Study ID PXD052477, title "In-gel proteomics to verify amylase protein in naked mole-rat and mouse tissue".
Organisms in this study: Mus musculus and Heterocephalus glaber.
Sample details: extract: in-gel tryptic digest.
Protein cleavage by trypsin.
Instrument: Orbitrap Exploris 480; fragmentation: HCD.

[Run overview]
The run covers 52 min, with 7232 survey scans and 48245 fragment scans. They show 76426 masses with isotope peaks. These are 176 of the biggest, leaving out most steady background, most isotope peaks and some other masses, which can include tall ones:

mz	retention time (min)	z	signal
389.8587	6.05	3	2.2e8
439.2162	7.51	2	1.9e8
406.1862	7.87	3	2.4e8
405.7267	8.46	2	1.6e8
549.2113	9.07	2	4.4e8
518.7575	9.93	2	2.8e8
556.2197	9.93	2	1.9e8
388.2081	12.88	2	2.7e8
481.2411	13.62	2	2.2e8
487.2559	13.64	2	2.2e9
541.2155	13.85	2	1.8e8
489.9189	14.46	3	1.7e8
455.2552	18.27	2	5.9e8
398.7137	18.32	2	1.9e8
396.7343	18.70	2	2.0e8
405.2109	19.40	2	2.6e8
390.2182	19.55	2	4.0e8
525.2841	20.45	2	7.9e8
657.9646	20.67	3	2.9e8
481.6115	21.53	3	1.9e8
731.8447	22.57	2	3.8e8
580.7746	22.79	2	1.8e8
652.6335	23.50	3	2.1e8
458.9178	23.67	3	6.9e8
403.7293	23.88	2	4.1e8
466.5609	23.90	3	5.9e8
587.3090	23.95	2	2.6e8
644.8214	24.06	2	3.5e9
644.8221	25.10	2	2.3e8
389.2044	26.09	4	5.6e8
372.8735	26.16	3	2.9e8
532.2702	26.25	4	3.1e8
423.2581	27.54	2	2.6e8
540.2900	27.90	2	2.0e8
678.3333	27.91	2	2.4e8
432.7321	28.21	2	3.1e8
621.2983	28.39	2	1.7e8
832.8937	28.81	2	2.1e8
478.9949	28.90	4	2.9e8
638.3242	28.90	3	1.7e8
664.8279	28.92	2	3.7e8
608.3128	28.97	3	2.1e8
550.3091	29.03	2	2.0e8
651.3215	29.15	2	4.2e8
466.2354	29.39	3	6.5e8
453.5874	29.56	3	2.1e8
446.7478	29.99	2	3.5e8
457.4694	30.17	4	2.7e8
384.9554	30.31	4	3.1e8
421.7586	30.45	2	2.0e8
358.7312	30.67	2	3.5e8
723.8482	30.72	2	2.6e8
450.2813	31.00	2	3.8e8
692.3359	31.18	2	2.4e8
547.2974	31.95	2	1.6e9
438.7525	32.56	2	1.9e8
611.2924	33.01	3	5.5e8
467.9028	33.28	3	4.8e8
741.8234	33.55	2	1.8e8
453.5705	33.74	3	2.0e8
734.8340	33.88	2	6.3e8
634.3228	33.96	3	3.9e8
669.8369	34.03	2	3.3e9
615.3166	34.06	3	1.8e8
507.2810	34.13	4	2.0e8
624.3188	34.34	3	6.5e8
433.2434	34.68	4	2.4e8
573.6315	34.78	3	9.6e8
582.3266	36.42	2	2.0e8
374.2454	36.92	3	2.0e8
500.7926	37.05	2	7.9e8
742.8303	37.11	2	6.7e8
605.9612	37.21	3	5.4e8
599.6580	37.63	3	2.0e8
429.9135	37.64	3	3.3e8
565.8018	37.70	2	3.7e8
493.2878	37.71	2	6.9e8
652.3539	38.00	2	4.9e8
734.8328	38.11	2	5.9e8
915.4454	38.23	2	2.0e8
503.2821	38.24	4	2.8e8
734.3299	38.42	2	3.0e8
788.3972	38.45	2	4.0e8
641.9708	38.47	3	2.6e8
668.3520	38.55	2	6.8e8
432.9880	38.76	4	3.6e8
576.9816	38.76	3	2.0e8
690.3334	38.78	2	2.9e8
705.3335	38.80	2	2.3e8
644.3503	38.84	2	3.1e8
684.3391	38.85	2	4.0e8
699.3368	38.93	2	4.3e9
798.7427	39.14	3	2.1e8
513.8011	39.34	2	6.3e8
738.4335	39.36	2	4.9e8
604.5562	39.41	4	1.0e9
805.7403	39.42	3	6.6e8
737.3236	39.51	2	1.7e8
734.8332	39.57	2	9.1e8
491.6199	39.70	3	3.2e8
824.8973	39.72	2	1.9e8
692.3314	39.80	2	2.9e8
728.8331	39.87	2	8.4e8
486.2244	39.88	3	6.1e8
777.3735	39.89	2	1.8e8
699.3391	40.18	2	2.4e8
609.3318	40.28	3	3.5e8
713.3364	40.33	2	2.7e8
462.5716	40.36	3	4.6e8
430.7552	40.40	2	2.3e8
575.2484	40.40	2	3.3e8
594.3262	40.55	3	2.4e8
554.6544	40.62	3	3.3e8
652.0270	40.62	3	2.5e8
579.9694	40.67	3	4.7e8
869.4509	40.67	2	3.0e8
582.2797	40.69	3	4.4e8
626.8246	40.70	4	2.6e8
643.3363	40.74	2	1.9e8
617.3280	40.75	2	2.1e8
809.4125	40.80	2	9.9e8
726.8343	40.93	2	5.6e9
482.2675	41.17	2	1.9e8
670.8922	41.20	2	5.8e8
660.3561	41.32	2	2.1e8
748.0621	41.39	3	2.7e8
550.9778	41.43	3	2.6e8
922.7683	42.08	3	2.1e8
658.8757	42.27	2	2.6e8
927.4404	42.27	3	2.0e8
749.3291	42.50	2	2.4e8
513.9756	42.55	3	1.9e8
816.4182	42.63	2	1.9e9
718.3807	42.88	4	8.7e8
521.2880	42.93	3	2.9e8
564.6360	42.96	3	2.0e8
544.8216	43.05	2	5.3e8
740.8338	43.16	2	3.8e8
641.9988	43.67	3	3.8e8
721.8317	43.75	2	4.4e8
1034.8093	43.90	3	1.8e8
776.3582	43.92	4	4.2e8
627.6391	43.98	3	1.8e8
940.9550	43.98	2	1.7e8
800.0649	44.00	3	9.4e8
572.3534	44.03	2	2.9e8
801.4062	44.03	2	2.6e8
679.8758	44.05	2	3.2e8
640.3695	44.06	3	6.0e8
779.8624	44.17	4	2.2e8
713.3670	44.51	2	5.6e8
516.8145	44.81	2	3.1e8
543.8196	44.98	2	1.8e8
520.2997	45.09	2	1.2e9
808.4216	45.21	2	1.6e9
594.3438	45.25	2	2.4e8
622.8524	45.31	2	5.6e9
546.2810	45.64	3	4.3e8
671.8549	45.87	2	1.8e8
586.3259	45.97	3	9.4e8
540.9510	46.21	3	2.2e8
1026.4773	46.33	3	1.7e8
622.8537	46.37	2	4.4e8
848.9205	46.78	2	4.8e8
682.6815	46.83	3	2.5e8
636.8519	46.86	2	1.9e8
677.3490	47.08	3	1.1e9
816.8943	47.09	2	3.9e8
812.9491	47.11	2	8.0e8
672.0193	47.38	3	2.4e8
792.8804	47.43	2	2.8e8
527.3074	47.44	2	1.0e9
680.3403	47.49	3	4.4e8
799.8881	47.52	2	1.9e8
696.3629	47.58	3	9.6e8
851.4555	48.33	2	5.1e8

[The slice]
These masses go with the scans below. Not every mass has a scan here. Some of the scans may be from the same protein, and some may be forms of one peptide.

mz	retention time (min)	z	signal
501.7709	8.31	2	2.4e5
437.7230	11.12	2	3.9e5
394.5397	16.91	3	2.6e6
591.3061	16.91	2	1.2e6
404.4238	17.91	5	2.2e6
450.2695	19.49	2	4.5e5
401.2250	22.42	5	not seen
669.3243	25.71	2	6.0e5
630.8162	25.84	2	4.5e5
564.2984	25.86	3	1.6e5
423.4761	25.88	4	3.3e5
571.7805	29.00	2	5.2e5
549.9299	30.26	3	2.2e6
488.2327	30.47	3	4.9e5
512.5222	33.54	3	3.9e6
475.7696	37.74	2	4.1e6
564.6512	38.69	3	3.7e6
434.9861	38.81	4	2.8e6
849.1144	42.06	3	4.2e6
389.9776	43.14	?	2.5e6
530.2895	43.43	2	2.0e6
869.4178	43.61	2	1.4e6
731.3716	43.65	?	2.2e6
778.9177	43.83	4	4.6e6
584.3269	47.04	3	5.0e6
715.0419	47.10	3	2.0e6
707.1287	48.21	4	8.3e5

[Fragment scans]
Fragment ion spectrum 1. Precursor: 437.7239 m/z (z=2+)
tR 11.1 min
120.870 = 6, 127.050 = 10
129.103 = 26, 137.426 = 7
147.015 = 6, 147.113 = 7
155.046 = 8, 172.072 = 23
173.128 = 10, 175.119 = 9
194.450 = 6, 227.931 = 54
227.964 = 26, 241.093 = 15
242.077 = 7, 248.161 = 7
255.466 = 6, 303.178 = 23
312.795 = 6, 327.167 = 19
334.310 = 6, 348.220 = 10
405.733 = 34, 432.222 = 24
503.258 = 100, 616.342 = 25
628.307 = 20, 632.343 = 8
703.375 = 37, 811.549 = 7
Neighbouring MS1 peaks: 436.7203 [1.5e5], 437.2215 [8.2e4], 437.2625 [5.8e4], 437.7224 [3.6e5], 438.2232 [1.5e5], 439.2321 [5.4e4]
Ions assigned: y(1) +R at 175.119, y(2) +Q at 303.178, y(3) +E at 432.222, y(4) +A at 503.258, y(5) +L at 616.342, y(6) +S at 703.375, b(2) +GN at 172.072, b(2)-NH3 at 155.046, b(3)-H2O at 241.093, b(3)-NH3 at 242.077
Best hit: GNSLAEQR
Estimated probability: 99%

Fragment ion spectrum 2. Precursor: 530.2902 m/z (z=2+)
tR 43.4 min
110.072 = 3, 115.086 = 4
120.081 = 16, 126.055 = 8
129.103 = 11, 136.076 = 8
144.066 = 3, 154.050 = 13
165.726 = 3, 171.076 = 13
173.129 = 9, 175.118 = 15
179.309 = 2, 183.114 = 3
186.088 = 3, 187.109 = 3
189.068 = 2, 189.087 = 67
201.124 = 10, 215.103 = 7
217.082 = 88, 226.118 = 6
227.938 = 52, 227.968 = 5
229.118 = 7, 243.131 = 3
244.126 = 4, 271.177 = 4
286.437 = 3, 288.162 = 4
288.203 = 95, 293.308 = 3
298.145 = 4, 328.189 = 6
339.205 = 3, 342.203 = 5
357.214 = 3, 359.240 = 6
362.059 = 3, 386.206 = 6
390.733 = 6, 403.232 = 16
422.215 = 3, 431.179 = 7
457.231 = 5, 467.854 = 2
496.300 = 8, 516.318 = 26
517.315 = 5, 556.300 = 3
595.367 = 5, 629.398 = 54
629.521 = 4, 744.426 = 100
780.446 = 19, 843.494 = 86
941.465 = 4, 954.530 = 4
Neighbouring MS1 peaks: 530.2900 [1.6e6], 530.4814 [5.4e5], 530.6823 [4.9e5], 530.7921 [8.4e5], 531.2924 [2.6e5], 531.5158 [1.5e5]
Ions assigned: y(1) +R at 175.118, y(2) +I at 288.203, y(3) +D at 403.232, y(4) +L at 516.318, y(5) +L at 629.398, y(6) +D at 744.426, y(7) +V at 843.494, b(2) +SE at 217.082, b(4) +VD at 431.179, y(2)-NH3 at 271.177, y(3)-NH3 at 386.206, y(8)-H2O at 954.530, a(2) at 189.087, internal VD-CO at 187.109, internal EV-CO at 201.124, internal VD at 215.103, internal EV at 229.118, internal VDL at 328.189, internal DLL at 342.203, internal EVDL at 457.231
Best hit: SEVDLLDIR
Estimated probability: 99%

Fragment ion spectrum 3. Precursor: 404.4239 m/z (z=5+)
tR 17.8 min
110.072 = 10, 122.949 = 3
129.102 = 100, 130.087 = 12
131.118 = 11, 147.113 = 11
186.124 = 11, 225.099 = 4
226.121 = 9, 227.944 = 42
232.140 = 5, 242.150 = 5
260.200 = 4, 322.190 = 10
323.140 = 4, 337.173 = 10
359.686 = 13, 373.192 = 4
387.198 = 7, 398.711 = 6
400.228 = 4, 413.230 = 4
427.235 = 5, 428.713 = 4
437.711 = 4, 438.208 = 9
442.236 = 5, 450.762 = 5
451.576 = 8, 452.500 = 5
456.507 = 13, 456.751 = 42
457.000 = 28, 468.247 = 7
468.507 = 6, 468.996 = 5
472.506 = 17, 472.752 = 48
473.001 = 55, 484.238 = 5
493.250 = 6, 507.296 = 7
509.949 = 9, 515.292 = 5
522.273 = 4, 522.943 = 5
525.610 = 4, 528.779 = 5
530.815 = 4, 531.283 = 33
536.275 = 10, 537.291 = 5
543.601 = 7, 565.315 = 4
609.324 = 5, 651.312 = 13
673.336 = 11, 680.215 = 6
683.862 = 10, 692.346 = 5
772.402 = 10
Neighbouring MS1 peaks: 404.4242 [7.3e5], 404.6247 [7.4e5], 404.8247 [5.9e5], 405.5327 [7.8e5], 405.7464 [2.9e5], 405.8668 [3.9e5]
Ions assigned: y(1) +K at 147.113, y(2) +L at 260.200, y(4) +EM(+15.99) at 536.275, y(5) +H at 673.336, y(5)++ at 337.173, y(6) +V at 772.402, y(8)++ +LK at 507.296, y(10)+++ +HE at 427.235, y(11)++ +S at 683.862, y(13)+++ +PQ at 531.283, b(2) +LQ at 242.150, y(1)-H2O at 129.102, y(1)-NH3 at 130.087, y(7)-NH3++ at 442.236, imm H at 110.072
Best hit: LQGKPQSHELKVHEM(+15.99)LK
Estimated probability: 99%

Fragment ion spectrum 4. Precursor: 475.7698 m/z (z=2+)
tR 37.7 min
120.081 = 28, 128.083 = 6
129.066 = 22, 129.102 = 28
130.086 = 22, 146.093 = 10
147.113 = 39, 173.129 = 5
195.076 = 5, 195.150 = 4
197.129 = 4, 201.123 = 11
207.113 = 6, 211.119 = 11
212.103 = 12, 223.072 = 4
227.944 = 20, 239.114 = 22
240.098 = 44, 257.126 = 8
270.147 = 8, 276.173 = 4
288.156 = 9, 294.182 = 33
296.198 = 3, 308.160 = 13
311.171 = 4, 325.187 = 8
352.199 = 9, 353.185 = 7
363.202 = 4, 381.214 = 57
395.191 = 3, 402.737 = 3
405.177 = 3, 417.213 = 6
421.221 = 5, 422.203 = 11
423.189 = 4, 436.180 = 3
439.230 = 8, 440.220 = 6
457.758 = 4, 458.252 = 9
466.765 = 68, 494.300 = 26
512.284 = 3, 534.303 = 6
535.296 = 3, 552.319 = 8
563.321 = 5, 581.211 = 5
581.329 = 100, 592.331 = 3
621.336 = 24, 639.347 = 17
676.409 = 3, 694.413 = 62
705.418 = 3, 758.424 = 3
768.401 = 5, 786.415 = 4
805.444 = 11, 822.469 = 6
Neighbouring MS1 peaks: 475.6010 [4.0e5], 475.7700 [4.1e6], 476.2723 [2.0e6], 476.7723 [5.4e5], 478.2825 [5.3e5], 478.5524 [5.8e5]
Ions assigned: y(1) +K at 147.113, y(2) +F at 294.182, y(3) +S at 381.214, y(4) +L at 494.300, y(5) +S at 581.329, y(6) +I at 694.413, y(7) +Q at 822.469, b(2) +QQ at 257.126, y(1)-H2O at 129.102, y(1)-NH3 at 130.086, y(2)-H2O at 276.173, y(3)-H2O at 363.202, y(5)-H2O at 563.321, y(6)-H2O at 676.409, y(7)-NH3 at 805.444, y(7)-H2O++ at 402.737, b(2)-H2O at 239.114, b(2)-NH3 at 240.098, b(3)-H2O at 352.199, b(3)-NH3 at 353.185, b(4)-H2O at 439.230, b(4)-NH3 at 440.220, b(5)-H2O at 552.319, b(6)-H2O at 639.347, b(7)-H2O at 786.415, precursor-H2O++ at 466.765, internal IS-CO at 173.129, internal IS at 201.123, internal SLS-H2O at 270.147, internal SLS at 288.156, imm F at 120.081
Best hit: QQISLSFK
Estimated probability: 99%

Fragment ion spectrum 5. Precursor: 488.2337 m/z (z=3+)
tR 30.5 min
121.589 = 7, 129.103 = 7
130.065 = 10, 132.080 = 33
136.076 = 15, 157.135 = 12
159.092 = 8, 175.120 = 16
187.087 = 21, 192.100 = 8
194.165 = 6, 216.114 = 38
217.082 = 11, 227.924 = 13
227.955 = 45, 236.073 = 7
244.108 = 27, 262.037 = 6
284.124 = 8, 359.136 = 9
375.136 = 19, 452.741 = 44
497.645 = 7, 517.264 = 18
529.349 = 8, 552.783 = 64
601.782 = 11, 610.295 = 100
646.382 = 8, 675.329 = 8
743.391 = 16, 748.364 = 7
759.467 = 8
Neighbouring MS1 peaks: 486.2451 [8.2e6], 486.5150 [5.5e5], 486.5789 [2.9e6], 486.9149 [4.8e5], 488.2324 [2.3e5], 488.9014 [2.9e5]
Ions assigned: y(1) +R at 175.120, y(8)++ at 452.741, y(9)++ +E at 517.264, y(10)++ +A at 552.783, y(11)++ +D at 610.295, b(2) +GW at 244.108, b(3) +D at 359.136, y(6)-NH3 at 743.391, y(11)-NH3++ at 601.782, a(2) at 216.114, imm W at 159.092
Best hit: GWDAEGSPFRGQR
Estimated probability: 90%

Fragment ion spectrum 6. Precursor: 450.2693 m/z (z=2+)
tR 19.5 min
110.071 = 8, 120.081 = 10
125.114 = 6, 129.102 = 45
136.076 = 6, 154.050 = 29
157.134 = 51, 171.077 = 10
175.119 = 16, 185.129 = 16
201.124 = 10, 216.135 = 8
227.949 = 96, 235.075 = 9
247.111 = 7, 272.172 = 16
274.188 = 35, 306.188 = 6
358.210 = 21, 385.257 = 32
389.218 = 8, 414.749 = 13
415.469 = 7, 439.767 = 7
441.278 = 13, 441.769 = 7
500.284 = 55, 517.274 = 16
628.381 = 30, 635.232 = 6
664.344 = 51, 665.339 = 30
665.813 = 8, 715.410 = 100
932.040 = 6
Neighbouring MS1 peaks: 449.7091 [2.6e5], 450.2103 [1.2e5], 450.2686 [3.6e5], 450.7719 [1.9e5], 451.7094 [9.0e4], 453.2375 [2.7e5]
Ions assigned: y(1) +R at 175.119, y(2) +P at 272.172, y(3) +L at 385.257, y(4) +D at 500.284, y(5) +K at 628.381, y(6) +S at 715.410, y(6)++ at 358.210, y(7)++ +L at 414.749, b(2) +AL at 185.129, a(2) at 157.134, internal LS at 201.124, internal SK at 216.135
Best hit: ALSKDLPR
Estimated probability: 99%

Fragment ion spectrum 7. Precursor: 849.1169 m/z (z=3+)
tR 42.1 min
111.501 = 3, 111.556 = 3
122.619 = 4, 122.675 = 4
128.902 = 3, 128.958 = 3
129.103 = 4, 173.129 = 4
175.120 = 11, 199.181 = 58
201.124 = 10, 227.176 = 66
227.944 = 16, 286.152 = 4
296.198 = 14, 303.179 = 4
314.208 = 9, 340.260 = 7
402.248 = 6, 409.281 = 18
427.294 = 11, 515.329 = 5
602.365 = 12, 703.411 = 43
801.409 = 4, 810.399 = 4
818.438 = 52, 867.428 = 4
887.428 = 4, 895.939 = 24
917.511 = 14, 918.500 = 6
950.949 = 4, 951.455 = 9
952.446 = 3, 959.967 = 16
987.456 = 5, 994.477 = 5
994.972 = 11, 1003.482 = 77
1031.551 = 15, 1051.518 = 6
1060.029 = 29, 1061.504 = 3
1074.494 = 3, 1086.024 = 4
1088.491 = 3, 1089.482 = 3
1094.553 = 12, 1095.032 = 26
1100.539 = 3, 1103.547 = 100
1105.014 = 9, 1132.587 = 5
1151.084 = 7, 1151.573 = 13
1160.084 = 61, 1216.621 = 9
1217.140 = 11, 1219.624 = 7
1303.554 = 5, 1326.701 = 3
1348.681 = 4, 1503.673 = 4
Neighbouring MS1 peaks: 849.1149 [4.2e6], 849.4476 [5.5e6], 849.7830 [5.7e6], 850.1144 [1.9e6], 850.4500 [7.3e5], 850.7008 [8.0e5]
Ions assigned: y(1) +R at 175.120, y(2) +Q at 303.179, y(3) +V at 402.248, y(4) +L at 515.329, y(5) +S at 602.365, y(6) +T at 703.411, y(7) +D at 818.438, y(8) +V at 917.511, y(9) +N at 1031.551, y(11) +ST at 1219.624, y(12) +E at 1348.681, y(14)++ +RD at 810.399, y(15)++ +N at 867.428, y(16)++ +G at 895.939, y(17)++ +Q at 959.967, y(18)++ +S at 1003.482, y(19)++ +L at 1060.029, y(20)++ +S at 1103.547, y(21)++ +I at 1160.084, y(22)++ +L at 1216.621, b(2) +LL at 227.176, b(3) +I at 340.260, b(4) +S at 427.294, b(12) at 1326.701, y(2)-NH3 at 286.152, y(7)-NH3 at 801.409, y(16)-NH3++ at 887.428, y(17)-NH3++ at 951.455, y(18)-H2O++ at 994.477, y(18)-NH3++ at 994.972, y(19)-NH3++ at 1051.518, y(20)-NH3++ at 1095.032, y(21)-H2O++ at 1151.084, y(21)-NH3++ at 1151.573, b(4)-H2O at 409.281, a(2) at 199.181, internal IS-CO at 173.129, internal IS at 201.124, internal LIS-H2O at 296.198, internal LIS at 314.208
Best hit: LLISLSQGNRDESTNVDTSLVQR
Estimated probability: 99%

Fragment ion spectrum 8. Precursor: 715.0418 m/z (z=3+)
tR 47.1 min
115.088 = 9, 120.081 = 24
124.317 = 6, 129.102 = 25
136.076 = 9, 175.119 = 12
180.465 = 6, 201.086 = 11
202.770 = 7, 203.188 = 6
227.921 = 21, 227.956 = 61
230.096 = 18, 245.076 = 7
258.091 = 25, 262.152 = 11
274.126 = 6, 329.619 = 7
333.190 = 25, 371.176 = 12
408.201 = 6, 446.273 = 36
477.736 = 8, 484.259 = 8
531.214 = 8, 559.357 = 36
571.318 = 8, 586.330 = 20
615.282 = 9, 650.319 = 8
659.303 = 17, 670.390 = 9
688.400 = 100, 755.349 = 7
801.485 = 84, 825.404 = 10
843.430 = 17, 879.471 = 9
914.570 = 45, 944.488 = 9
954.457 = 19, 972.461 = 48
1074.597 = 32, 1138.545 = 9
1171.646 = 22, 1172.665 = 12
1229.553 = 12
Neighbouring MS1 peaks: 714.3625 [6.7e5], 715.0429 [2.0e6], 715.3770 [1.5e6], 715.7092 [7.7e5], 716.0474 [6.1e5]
Ions assigned: y(1) +R at 175.119, y(2) +S at 262.152, y(3) +A at 333.190, y(4) +L at 446.273, y(5) +I at 559.357, y(6) +E at 688.400, y(7) +I at 801.485, y(8) +L at 914.570, y(9) +C(+57.02) at 1074.597, y(10) +P at 1171.646, y(10)++ at 586.330, b(2) +EA at 201.086, b(9) at 843.430, b(10) +E at 972.461, b(12) +PC(+57.02) at 1229.553, b(12)++ at 615.282, y(6)-H2O at 670.390, b(9)-H2O at 825.404, b(10)-H2O at 954.457, b(10)-H2O++ at 477.736, internal PC(+57.02)-CO at 230.096, internal DE at 245.076, internal PC(+57.02) at 258.091, internal PC(+57.02)L at 371.176, internal PC(+57.02)LI at 484.259
Best hit: EAIKGAGTDEPC(+57.02)LIEILASR
Estimated probability: 99%

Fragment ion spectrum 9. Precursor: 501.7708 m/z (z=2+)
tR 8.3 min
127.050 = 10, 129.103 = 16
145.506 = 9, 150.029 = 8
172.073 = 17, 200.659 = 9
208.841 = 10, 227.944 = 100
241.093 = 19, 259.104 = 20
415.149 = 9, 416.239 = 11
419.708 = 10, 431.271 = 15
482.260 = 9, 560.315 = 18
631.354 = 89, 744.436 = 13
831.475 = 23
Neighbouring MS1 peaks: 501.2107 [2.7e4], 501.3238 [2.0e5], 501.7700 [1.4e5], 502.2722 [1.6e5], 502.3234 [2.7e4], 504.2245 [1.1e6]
Compared with scan 1, the neutral mass is about 128.09 Da heavier. Recurring here: scan 1's b(2). Moved by the same mass: scan 1's y(2) to 431.271 (y(3) here), y(3) to 560.315 (y(4) here), y(4) to 631.354 (y(5) here), y(5) to 744.436 (y(6) here), y(6) to 831.475 (y(7) here).
Ions assigned: y(3) +QRK at 431.271, y(4) +E at 560.315, y(5) +A at 631.354, y(6) +L at 744.436, y(7) +S at 831.475, y(7)++ at 416.239, b(2) +GN at 172.073, b(3) +S at 259.104, y(1)-H2O at 129.103, b(3)-H2O at 241.093, b(8)-H2O++ at 419.708
Best hit: GNSLAEQRK
Estimated probability: 99%

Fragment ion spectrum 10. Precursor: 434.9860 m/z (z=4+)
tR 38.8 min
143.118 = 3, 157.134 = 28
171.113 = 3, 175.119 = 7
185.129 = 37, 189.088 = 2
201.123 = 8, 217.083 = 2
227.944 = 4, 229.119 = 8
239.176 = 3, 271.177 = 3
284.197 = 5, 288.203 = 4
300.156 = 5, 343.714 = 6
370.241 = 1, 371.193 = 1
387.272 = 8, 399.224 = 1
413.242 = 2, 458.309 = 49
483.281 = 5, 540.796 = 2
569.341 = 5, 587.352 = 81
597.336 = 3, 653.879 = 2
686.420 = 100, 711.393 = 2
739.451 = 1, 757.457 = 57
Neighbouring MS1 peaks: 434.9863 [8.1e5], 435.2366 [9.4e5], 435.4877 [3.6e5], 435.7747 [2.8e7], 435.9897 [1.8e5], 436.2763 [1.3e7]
Ions assigned: y(1) +R at 175.119, y(7)++ at 483.281, y(8)++ +D at 540.796, y(9)++ +L at 597.336, y(10)++ +L at 653.879, y(11)++ +D at 711.393, b(2) +SE at 217.083, a(2) at 189.088
Best hit: SEVDLLDIRTEYKR
Estimated probability: 90%

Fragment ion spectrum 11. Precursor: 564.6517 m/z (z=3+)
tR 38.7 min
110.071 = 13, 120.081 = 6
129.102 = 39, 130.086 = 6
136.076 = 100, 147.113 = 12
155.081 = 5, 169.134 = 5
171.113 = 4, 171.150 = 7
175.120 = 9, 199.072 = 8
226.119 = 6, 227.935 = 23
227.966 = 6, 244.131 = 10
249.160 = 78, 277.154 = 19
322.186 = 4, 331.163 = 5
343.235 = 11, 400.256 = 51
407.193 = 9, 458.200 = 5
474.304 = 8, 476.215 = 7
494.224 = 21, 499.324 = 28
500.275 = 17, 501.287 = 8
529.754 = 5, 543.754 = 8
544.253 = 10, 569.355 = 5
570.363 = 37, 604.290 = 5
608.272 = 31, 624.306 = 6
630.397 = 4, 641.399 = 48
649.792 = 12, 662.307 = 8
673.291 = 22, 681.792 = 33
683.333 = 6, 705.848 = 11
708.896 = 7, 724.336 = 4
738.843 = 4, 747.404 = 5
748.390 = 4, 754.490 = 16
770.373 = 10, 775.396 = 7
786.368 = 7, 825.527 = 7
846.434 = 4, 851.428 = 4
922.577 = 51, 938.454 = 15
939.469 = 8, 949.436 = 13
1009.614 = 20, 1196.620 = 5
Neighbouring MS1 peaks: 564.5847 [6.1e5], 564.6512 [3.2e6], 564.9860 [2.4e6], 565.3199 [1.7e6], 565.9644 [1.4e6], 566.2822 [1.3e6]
Ions assigned: y(1) +K at 147.113, y(3) +PV at 343.235, y(4) +G at 400.256, y(5) +V at 499.324, y(6) +A at 570.363, y(7) +A at 641.399, y(8) +L at 754.490, y(9) +A at 825.527, y(10) +P at 922.577, y(11) +S at 1009.614, y(12)++ +K at 569.355, b(2) +YI at 277.154, b(5) +YDK at 683.333, b(6) +S at 770.373, b(8) +PA at 938.454, y(1)-H2O at 129.102, y(1)-NH3 at 130.086, a(2) at 249.160, internal GP at 155.081, internal AV at 171.113, internal DK at 244.131, internal DKS at 331.163, internal YDK at 407.193, internal YDKS at 494.224, imm Y at 136.076
Best hit: YIYDKSPALAAVGPVK
Estimated probability: 99%

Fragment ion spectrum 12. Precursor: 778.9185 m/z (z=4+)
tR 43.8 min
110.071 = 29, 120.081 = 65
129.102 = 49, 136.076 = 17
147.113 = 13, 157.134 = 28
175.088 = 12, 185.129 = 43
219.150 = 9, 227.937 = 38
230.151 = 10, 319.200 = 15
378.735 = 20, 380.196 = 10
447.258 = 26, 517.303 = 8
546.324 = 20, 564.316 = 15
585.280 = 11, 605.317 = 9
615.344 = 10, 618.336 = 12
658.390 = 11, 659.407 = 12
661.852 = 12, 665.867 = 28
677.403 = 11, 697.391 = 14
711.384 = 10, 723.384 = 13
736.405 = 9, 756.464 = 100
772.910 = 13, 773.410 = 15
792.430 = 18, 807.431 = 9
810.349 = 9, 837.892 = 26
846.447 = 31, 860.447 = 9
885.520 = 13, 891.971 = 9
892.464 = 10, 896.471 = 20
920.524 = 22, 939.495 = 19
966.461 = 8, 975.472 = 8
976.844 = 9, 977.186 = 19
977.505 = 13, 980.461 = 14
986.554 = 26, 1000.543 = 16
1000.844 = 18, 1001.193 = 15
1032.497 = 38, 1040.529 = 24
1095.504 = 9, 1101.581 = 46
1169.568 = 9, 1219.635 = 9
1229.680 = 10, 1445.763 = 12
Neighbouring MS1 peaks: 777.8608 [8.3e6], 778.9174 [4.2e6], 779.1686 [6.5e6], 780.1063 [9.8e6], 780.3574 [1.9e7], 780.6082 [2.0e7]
Ions assigned: y(1) +K at 147.113, y(3) +TA at 319.200, y(4) +Q at 447.258, y(5) +V at 546.324, y(6) +L at 659.407, y(7) +P at 756.464, y(7)++ at 378.735, y(8) +E at 885.520, y(9) +T at 986.554, y(10) +D at 1101.581, y(11) +K at 1229.680, y(11)++ at 615.344, y(12)++ +T at 665.867, y(13) +D at 1445.763, y(13)++ at 723.384, y(14)++ +V at 772.910, y(15)++ +F at 846.447, y(17)++ +SV at 939.495, y(19)++ +SD at 1040.529, y(26)+++ at 976.844, b(2) +IA at 185.129, b(5) +IEH at 564.316, b(6) +L at 677.403, b(7) +D at 792.430, b(8) +K at 920.524, b(9)++ +I at 517.303, b(11)++ +SD at 618.336, b(12)++ +S at 661.852, b(13)++ +V at 711.384, b(16)++ +FVD at 891.971, y(1)-H2O at 129.102, a(2) at 157.134, internal TK at 230.151, internal IEH at 380.196, imm H at 110.071, imm F at 120.081, y(14)++ iso1 at 773.410, y(26)+++ iso1 at 977.186
Best hit: IAIEHLDKISDSVFVDTKDTEPLVQTAK
Estimated probability: 99%
Likely co-fragmented peptide: FWEVISDEHGIDPTGTYHGDSDLQLER (4+, m/z 779.86): y(5) at 658.390, y(7) at 860.447, y(8) at 975.472, y(9) at 1032.497

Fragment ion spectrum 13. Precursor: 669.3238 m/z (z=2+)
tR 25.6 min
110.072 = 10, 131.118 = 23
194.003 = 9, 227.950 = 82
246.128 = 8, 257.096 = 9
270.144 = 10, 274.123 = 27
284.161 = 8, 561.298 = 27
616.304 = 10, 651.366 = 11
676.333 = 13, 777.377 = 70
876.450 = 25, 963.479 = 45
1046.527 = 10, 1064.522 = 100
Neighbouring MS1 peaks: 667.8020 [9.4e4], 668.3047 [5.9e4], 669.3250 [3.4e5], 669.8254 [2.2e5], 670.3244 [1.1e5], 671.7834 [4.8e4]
Ions assigned: y(5) at 561.298, y(6) +D at 676.333, y(7) +T at 777.377, y(8) +V at 876.450, y(9) +S at 963.479, y(10) +T at 1064.522, b(2) +LC(+57.02) at 274.123, y(10)-H2O at 1046.527, a(2) at 246.128
Best hit: LC(+57.02)TSVTDSEVAR
Estimated probability: 99%

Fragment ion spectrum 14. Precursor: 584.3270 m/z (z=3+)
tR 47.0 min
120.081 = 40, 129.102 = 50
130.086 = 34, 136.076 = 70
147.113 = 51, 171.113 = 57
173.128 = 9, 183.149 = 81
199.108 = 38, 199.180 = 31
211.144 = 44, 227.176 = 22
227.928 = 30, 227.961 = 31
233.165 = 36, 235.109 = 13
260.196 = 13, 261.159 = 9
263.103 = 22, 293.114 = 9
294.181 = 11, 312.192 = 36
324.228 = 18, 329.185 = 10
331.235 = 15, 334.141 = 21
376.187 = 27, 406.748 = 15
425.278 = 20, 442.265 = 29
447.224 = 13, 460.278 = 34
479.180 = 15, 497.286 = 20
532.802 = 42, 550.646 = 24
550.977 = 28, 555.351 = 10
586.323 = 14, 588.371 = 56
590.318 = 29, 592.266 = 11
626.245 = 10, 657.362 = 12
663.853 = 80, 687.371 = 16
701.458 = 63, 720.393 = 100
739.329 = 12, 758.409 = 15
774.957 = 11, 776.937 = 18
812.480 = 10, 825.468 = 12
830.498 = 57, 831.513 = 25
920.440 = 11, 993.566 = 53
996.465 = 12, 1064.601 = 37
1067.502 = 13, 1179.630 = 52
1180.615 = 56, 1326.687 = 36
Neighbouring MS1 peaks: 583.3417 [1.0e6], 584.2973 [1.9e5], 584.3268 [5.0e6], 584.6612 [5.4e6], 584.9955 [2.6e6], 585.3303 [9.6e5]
Ions assigned: y(1) +K at 147.113, y(2) +I at 260.196, y(3) +A at 331.235, y(4) +E at 460.278, y(5) +K at 588.371, y(6) +I at 701.458, y(7) +E at 830.498, y(8) +Y at 993.566, y(8)++ at 497.286, y(9) +A at 1064.601, y(9)++ at 532.802, y(10) +D at 1179.630, y(10)++ at 590.318, y(11) +F at 1326.687, y(11)++ at 663.853, y(12)++ +L at 720.393, y(13)++ +I at 776.937, y(14)++ +P at 825.468, y(14)+++ at 550.646, b(2) +TP at 199.108, b(3) +I at 312.192, b(4) +L at 425.278, b(6) +FD at 687.371, b(7) +A at 758.409, y(1)-H2O at 129.102, y(1)-NH3 at 130.086, y(4)-H2O at 442.265, y(7)-H2O at 812.480, y(7)-H2O++ at 406.748, b(3)-H2O at 294.181, a(2) at 171.113, internal PI-CO at 183.149, internal IL-CO at 199.180, internal PI at 211.144, internal IL at 227.176, internal LF-CO at 233.165, internal AY at 235.109, internal LF at 261.159, internal FD at 263.103, internal YE at 293.114, internal PIL at 324.228, internal KEA at 329.185, internal FDA at 334.141, internal LFD at 376.187, internal LFDA at 447.224, internal DAYE at 479.180, internal PILFD at 586.323, internal PILFDA at 657.362, imm F at 120.081, imm Y at 136.076, y(14)+++ iso1 at 550.977
Best hit: TPILFDAYEIKEAIK
Estimated probability: 99%

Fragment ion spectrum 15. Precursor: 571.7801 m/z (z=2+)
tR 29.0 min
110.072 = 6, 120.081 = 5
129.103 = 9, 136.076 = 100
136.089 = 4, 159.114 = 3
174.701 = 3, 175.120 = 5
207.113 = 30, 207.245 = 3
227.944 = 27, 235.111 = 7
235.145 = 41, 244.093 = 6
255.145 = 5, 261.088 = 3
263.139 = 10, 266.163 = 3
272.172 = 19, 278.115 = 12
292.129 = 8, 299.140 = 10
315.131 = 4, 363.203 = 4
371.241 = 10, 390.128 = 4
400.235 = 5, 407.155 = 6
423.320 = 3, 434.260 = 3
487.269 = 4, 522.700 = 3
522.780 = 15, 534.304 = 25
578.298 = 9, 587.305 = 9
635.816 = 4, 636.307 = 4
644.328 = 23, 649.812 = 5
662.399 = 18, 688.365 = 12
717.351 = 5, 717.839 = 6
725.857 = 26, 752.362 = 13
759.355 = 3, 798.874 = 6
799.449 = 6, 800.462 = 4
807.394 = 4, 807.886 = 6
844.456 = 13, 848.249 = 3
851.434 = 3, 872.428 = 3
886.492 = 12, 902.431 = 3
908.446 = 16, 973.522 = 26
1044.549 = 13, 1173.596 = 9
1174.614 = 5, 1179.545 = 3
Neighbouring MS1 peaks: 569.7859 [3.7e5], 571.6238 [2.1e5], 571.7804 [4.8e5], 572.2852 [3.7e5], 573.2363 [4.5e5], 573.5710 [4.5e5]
Ions assigned: y(4) at 434.260, y(7) +GM(+15.99)N at 752.362, y(8) +V at 851.434, y(9) +G at 908.446, b(2) +SF at 235.111, b(3) +G at 292.129, y(1)-H2O at 129.103, y(7)-CH4SO at 688.365, y(9)-CH4SO at 844.456, a(2) at 207.113, imm F at 120.081
Best hit: SFGVGM(+15.99)NLSSK
Estimated probability: 60%

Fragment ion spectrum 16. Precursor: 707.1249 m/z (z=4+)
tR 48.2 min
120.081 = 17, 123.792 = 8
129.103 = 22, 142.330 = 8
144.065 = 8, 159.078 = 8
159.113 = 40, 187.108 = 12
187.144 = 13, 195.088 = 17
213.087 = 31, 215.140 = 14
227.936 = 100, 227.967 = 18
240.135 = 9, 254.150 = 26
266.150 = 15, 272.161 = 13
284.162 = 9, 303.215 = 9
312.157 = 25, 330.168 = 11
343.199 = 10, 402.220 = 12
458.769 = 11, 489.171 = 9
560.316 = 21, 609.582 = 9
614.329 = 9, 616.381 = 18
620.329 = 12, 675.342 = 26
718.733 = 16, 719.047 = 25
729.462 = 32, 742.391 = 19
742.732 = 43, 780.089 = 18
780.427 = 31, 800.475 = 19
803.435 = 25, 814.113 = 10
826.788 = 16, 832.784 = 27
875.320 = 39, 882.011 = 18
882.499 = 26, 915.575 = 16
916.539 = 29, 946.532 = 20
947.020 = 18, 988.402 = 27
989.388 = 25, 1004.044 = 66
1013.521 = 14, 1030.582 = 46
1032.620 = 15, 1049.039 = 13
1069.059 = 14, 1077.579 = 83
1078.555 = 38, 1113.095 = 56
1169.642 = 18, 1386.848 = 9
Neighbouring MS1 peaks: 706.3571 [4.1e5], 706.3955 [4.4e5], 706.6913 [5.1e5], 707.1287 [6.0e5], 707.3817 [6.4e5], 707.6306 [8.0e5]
Ions assigned: y(2) +RK at 303.215, y(4) +QE at 560.316, y(5) +D at 675.342, y(6) +K at 803.435, y(6)++ at 402.220, y(7) +I at 916.539, y(7)++ at 458.769, y(13)++ at 800.475, y(14)++ +Y at 882.011, y(15)++ +E at 946.532, y(16)++ +D at 1004.044, y(17)++ +F at 1077.579, y(17)+++ at 718.733, y(18)++ +A at 1113.095, y(18)+++ at 742.391, y(19)++ +L at 1169.642, y(19)+++ at 780.089, y(21)+++ +GT at 832.784, b(1) +(+42.01)-T at 144.065, b(3) +SV at 330.168, y(1)-H2O at 129.103, y(17)-NH3++ at 1069.059, b(2)-H2O at 213.087, b(3)-H2O at 312.157, internal GT at 159.078, internal SV-CO at 159.113, internal SV at 187.108, internal TL-CO at 187.144, internal TL at 215.140, internal GTL-H2O at 254.150, internal GTL at 272.161, internal GTLA at 343.199, imm F at 120.081, y(19)+++ iso1 at 780.427
Best hit: (+42.01)-TSVGTLAFDEYGRPFLIIKDQERK
Estimated probability: 99%

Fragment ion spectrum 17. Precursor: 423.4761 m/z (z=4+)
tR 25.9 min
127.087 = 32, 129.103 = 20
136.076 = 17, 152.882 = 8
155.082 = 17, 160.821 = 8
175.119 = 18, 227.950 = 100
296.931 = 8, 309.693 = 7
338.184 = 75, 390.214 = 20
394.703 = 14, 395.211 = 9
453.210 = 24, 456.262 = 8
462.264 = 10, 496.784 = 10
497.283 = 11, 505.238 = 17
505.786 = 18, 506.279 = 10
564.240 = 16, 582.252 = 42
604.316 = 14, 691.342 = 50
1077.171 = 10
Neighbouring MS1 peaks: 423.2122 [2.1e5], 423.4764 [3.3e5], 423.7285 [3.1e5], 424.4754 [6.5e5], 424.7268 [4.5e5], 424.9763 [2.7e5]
Ions assigned: y(1) +R at 175.119, y(2) +Y at 338.184, y(3) +D at 453.210, y(4) +E at 582.252, b(9)++ at 505.786, y(4)-H2O at 564.240, b(9)-H2O++ at 496.784, imm Y at 136.076, b(9)-H2O++ iso1 at 497.283
Best hit: TKHKLDVTSVEDYR
Estimated probability: 90%

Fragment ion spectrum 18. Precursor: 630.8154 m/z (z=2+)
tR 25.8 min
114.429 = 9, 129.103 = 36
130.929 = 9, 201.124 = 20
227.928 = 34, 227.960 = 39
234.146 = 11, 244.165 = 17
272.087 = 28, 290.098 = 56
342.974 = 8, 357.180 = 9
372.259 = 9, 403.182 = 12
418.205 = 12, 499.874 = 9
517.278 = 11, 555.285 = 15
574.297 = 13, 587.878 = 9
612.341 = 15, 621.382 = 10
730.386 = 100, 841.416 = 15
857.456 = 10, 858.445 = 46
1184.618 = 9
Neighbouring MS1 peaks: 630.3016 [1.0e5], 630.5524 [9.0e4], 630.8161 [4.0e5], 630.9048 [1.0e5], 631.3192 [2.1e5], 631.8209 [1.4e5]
Ions assigned: y(4) at 418.205, y(5) +V at 517.278, y(6) +G at 574.297, y(8) +VG at 730.386, y(9) +Q at 858.445, b(3) +SSD at 290.098, b(4) +L at 403.182, y(8)-NH3++ at 357.180, y(9)-NH3 at 841.416, b(3)-H2O at 272.087
Best hit: SSDLQVGGVGGER
Estimated probability: 99%

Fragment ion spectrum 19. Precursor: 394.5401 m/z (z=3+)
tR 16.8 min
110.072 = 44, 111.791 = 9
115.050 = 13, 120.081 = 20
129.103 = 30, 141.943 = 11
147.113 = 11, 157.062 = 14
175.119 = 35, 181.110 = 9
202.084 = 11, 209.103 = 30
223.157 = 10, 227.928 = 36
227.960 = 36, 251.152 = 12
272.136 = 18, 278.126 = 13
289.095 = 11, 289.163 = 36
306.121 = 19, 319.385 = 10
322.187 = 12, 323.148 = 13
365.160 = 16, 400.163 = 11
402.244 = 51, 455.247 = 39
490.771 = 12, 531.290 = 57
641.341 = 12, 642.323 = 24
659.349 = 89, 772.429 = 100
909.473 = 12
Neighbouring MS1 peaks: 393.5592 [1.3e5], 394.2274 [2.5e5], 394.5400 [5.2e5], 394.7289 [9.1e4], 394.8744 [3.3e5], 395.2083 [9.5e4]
Ions assigned: y(1) +R at 175.119, y(2) +N at 289.163, y(3) +L at 402.244, y(4) +E at 531.290, y(5) +Q at 659.349, y(6) +I at 772.429, y(7) +H at 909.473, y(7)++ at 455.247, y(8)++ +A at 490.771, b(2) +SN at 202.084, y(2)-NH3 at 272.136, y(5)-H2O at 641.341, y(5)-NH3 at 642.323, internal AH-CO at 181.110, internal AH at 209.103, internal HI-CO at 223.157, internal HI at 251.152, internal AHI at 322.187, internal NAH at 323.148, imm H at 110.072
Best hit: SNAHIQELNR
Estimated probability: 99%

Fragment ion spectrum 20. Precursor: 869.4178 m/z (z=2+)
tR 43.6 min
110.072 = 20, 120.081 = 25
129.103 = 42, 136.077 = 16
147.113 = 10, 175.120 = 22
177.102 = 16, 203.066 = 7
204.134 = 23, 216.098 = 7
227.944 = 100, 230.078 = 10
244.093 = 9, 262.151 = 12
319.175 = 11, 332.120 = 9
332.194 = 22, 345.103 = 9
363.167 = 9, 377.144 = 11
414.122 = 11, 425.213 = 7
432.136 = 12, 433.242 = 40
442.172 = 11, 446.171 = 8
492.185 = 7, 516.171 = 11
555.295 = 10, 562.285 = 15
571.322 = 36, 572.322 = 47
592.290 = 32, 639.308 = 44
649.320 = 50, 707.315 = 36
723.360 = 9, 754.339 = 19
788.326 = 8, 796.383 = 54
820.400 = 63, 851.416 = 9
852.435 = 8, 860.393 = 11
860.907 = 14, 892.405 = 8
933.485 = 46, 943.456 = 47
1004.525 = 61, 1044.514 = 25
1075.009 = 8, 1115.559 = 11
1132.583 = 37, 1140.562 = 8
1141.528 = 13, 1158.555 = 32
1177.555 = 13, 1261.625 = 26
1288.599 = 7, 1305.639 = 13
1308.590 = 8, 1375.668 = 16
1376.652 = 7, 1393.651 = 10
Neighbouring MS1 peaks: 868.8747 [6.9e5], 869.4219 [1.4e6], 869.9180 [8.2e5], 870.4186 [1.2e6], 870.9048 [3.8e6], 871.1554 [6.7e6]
Ions assigned: y(1) +R at 175.120, y(2) +S at 262.151, y(3) +G at 319.175, y(5) +C(+57.02)L at 592.290, y(6) +D at 707.315, y(7) +I at 820.400, y(8) +I at 933.485, y(9) +A at 1004.525, y(10) +Q at 1132.583, y(11) +E at 1261.625, y(12) +N at 1375.668, b(4) at 363.167, y(10)-NH3 at 1115.559, b(8)-NH3 at 788.326, a(2) at 177.102, precursor-NH3++ at 860.907, internal DC(+57.02)LG at 446.171, imm F at 120.081
Best hit: GFGTNEQAIIDC(+57.02)LGSR
Estimated probability: 99%

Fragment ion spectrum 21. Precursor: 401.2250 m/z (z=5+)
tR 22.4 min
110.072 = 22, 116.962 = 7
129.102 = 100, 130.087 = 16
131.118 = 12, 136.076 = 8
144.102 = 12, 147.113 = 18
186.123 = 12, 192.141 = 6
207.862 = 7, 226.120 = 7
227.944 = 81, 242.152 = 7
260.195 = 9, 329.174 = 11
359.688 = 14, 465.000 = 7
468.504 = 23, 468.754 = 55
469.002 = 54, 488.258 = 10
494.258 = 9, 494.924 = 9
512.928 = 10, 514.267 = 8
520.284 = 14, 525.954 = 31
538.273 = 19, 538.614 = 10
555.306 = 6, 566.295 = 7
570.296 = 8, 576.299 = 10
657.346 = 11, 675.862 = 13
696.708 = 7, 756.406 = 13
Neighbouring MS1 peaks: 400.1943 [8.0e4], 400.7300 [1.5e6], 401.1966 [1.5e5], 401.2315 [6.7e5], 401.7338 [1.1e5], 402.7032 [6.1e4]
Compared with scan 3, the neutral mass is about 15.99 Da lighter. The peaks in common include scan 3's b(2), y(1) and y(2). Shifted by that mass, divided by the ion's charge: scan 3's y(4) to 520.284, y(5) to 657.346, y(5)++ to 329.174, y(6) to 756.406, y(11)++ to 675.862.
Ions assigned: y(1) +K at 147.113, y(2) +L at 260.195, y(4) +EM at 520.284, y(5) +H at 657.346, y(5)++ at 329.174, y(6) +V at 756.406, y(11)++ at 675.862, y(13)+++ +PQ at 525.954, b(2) +LQ at 242.152, y(1)-H2O at 129.102, y(1)-NH3 at 130.087, y(9)-NH3++ at 555.306, b(9)-H2O++ at 494.258, imm H at 110.072
Best hit: LQGKPQSHELKVHEMLK
Estimated probability: 99%

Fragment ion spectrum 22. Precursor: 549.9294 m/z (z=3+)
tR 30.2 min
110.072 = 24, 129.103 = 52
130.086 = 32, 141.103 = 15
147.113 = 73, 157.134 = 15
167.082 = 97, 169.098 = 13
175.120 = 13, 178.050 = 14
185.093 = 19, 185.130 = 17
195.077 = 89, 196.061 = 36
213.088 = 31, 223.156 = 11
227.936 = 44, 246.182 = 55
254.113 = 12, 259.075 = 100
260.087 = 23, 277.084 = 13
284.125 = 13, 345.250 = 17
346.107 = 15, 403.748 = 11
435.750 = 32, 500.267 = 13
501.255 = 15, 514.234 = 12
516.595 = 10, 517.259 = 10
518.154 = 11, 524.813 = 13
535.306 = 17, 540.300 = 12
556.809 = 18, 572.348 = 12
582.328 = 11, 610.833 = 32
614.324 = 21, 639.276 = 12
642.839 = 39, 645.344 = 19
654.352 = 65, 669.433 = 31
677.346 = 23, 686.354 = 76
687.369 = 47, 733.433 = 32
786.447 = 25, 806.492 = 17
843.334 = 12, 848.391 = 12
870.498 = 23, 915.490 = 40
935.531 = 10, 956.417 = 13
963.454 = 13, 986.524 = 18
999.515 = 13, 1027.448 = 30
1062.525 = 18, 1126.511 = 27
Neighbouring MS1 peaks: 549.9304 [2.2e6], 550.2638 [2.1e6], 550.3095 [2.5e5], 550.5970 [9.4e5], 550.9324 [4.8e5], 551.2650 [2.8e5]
Ions assigned: y(1) +K at 147.113, y(2) +V at 246.182, y(3) +V at 345.250, y(7) at 733.433, y(8) +H at 870.498, y(8)++ at 435.750, y(9) +E at 999.515, y(9)++ at 500.267, y(10)++ +L at 556.809, y(11)++ +D at 614.324, y(12)++ +G at 642.839, y(13)++ +S at 686.354, b(2) +EM(+15.99) at 277.084, y(1)-H2O at 129.103, y(1)-NH3 at 130.086, y(7)-CH4SO at 669.433, y(8)-CH4SO at 806.492, y(8)-CH4SO++ at 403.748, y(9)-CH4SO at 935.531, y(10)-CH4SO++ at 524.813, y(11)-CH4SO++ at 582.328, y(12)-CH4SO++ at 610.833, y(13)-CH4SO++ at 654.352, y(13)-H2O++ at 677.346, b(2)-CH4SO at 213.088, b(2)-H2O at 259.075, b(3)-H2O at 346.107, b(5)-H2O at 518.154, internal SGD at 260.087, imm H at 110.072
Best hit: EM(+15.99)SGDLEHGM(+15.99)LAVVK
Estimated probability: 99%
Likely co-fragmented peptide: IAEVDAQVVR (2+, m/z 550.31): y(1) at 175.120, b(2) at 185.130, y(5) at 572.348, y(7) at 786.447, y(8) at 915.490, y(9) at 986.524

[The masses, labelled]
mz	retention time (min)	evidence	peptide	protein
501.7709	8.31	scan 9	GNSLAEQRK	Tom1l2
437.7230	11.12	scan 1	GNSLAEQR	Tom1l2
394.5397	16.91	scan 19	SNAHIQELNR	Anxa11
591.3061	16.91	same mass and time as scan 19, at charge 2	SNAHIQELNR	Anxa11
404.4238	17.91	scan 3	LQGKPQSHELKVHEM(+15.99)LK	Nudcd3
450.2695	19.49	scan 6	ALSKDLPR	PMPCB
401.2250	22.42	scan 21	LQGKPQSHELKVHEMLK	Nudcd3
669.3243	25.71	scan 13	LC(+57.02)TSVTDSEVAR	PMPCB
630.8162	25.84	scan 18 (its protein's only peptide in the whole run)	SSDLQVGGVGGER	Snx7 (rests on one peptide)
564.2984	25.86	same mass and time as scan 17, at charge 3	TKHKLDVTSVEDYR	CCT5
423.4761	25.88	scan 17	TKHKLDVTSVEDYR	CCT5
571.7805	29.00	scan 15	SFGVGM(+15.99)NLSSK (uncertain)	PMPCB, if the peptide is right
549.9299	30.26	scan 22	EM(+15.99)SGDLEHGM(+15.99)LAVVK	Anxa11
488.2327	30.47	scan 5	GWDAEGSPFRGQR	Nudcd3
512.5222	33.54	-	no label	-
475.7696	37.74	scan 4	QQISLSFK	Anxa11
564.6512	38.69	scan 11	YIYDKSPALAAVGPVK	PMPCB
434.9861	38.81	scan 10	SEVDLLDIRTEYKR	Anxa11
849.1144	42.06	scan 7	LLISLSQGNRDESTNVDTSLVQR	Anxa11
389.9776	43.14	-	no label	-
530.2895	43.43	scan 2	SEVDLLDIR	Anxa11
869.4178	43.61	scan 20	GFGTNEQAIIDC(+57.02)LGSR	Anxa11
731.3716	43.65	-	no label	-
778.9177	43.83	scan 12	IAIEHLDKISDSVFVDTKDTEPLVQTAK	CCT5
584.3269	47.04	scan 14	TPILFDAYEIKEAIK	Anxa11
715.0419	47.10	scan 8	EAIKGAGTDEPC(+57.02)LIEILASR	Anxa11
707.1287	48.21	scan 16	(+42.01)-TSVGTLAFDEYGRPFLIIKDQERK	CCT5

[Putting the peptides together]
- Scans 1 and 9: 2 peptides of TOM1-like protein 2 (Tom1l2, Q5SRX1, Mus musculus). These scans cover residues 392-400 of its 507 residues.
- Scans 2, 4, 7, 8, 10, 14, 19, 20 and 22: 9 peptides of Annexin (Anxa11, A0AAX6SZX6, Heterocephalus glaber). These scans cover residues 196-211, 217-224, 253-293, 318-340, 394-408 and 443-456 of its 486 residues.
- Scans 3, 5 and 21: 2 peptides of NudC domain-containing protein 3 (Nudcd3, Q8R1N4, Mus musculus). These scans cover residues 318-334 and 336-348 of its 363 residues.
- Scans 6, 11 and 13: 3 peptides of Mitochondrial-processing peptidase subunit beta (PMPCB, A0A0P6JD62, Heterocephalus glaber). These scans cover residues 154-161, 397-408 and 466-481 of its 498 residues. Scan 15 may belong here too.
- Scans 12, 16 and 17: 3 peptides of T-complex protein 1 subunit epsilon (CCT5, A0A0P6J291, Heterocephalus glaber). These scans cover residues 2-25, 143-170 and 262-275 of its 541 residues.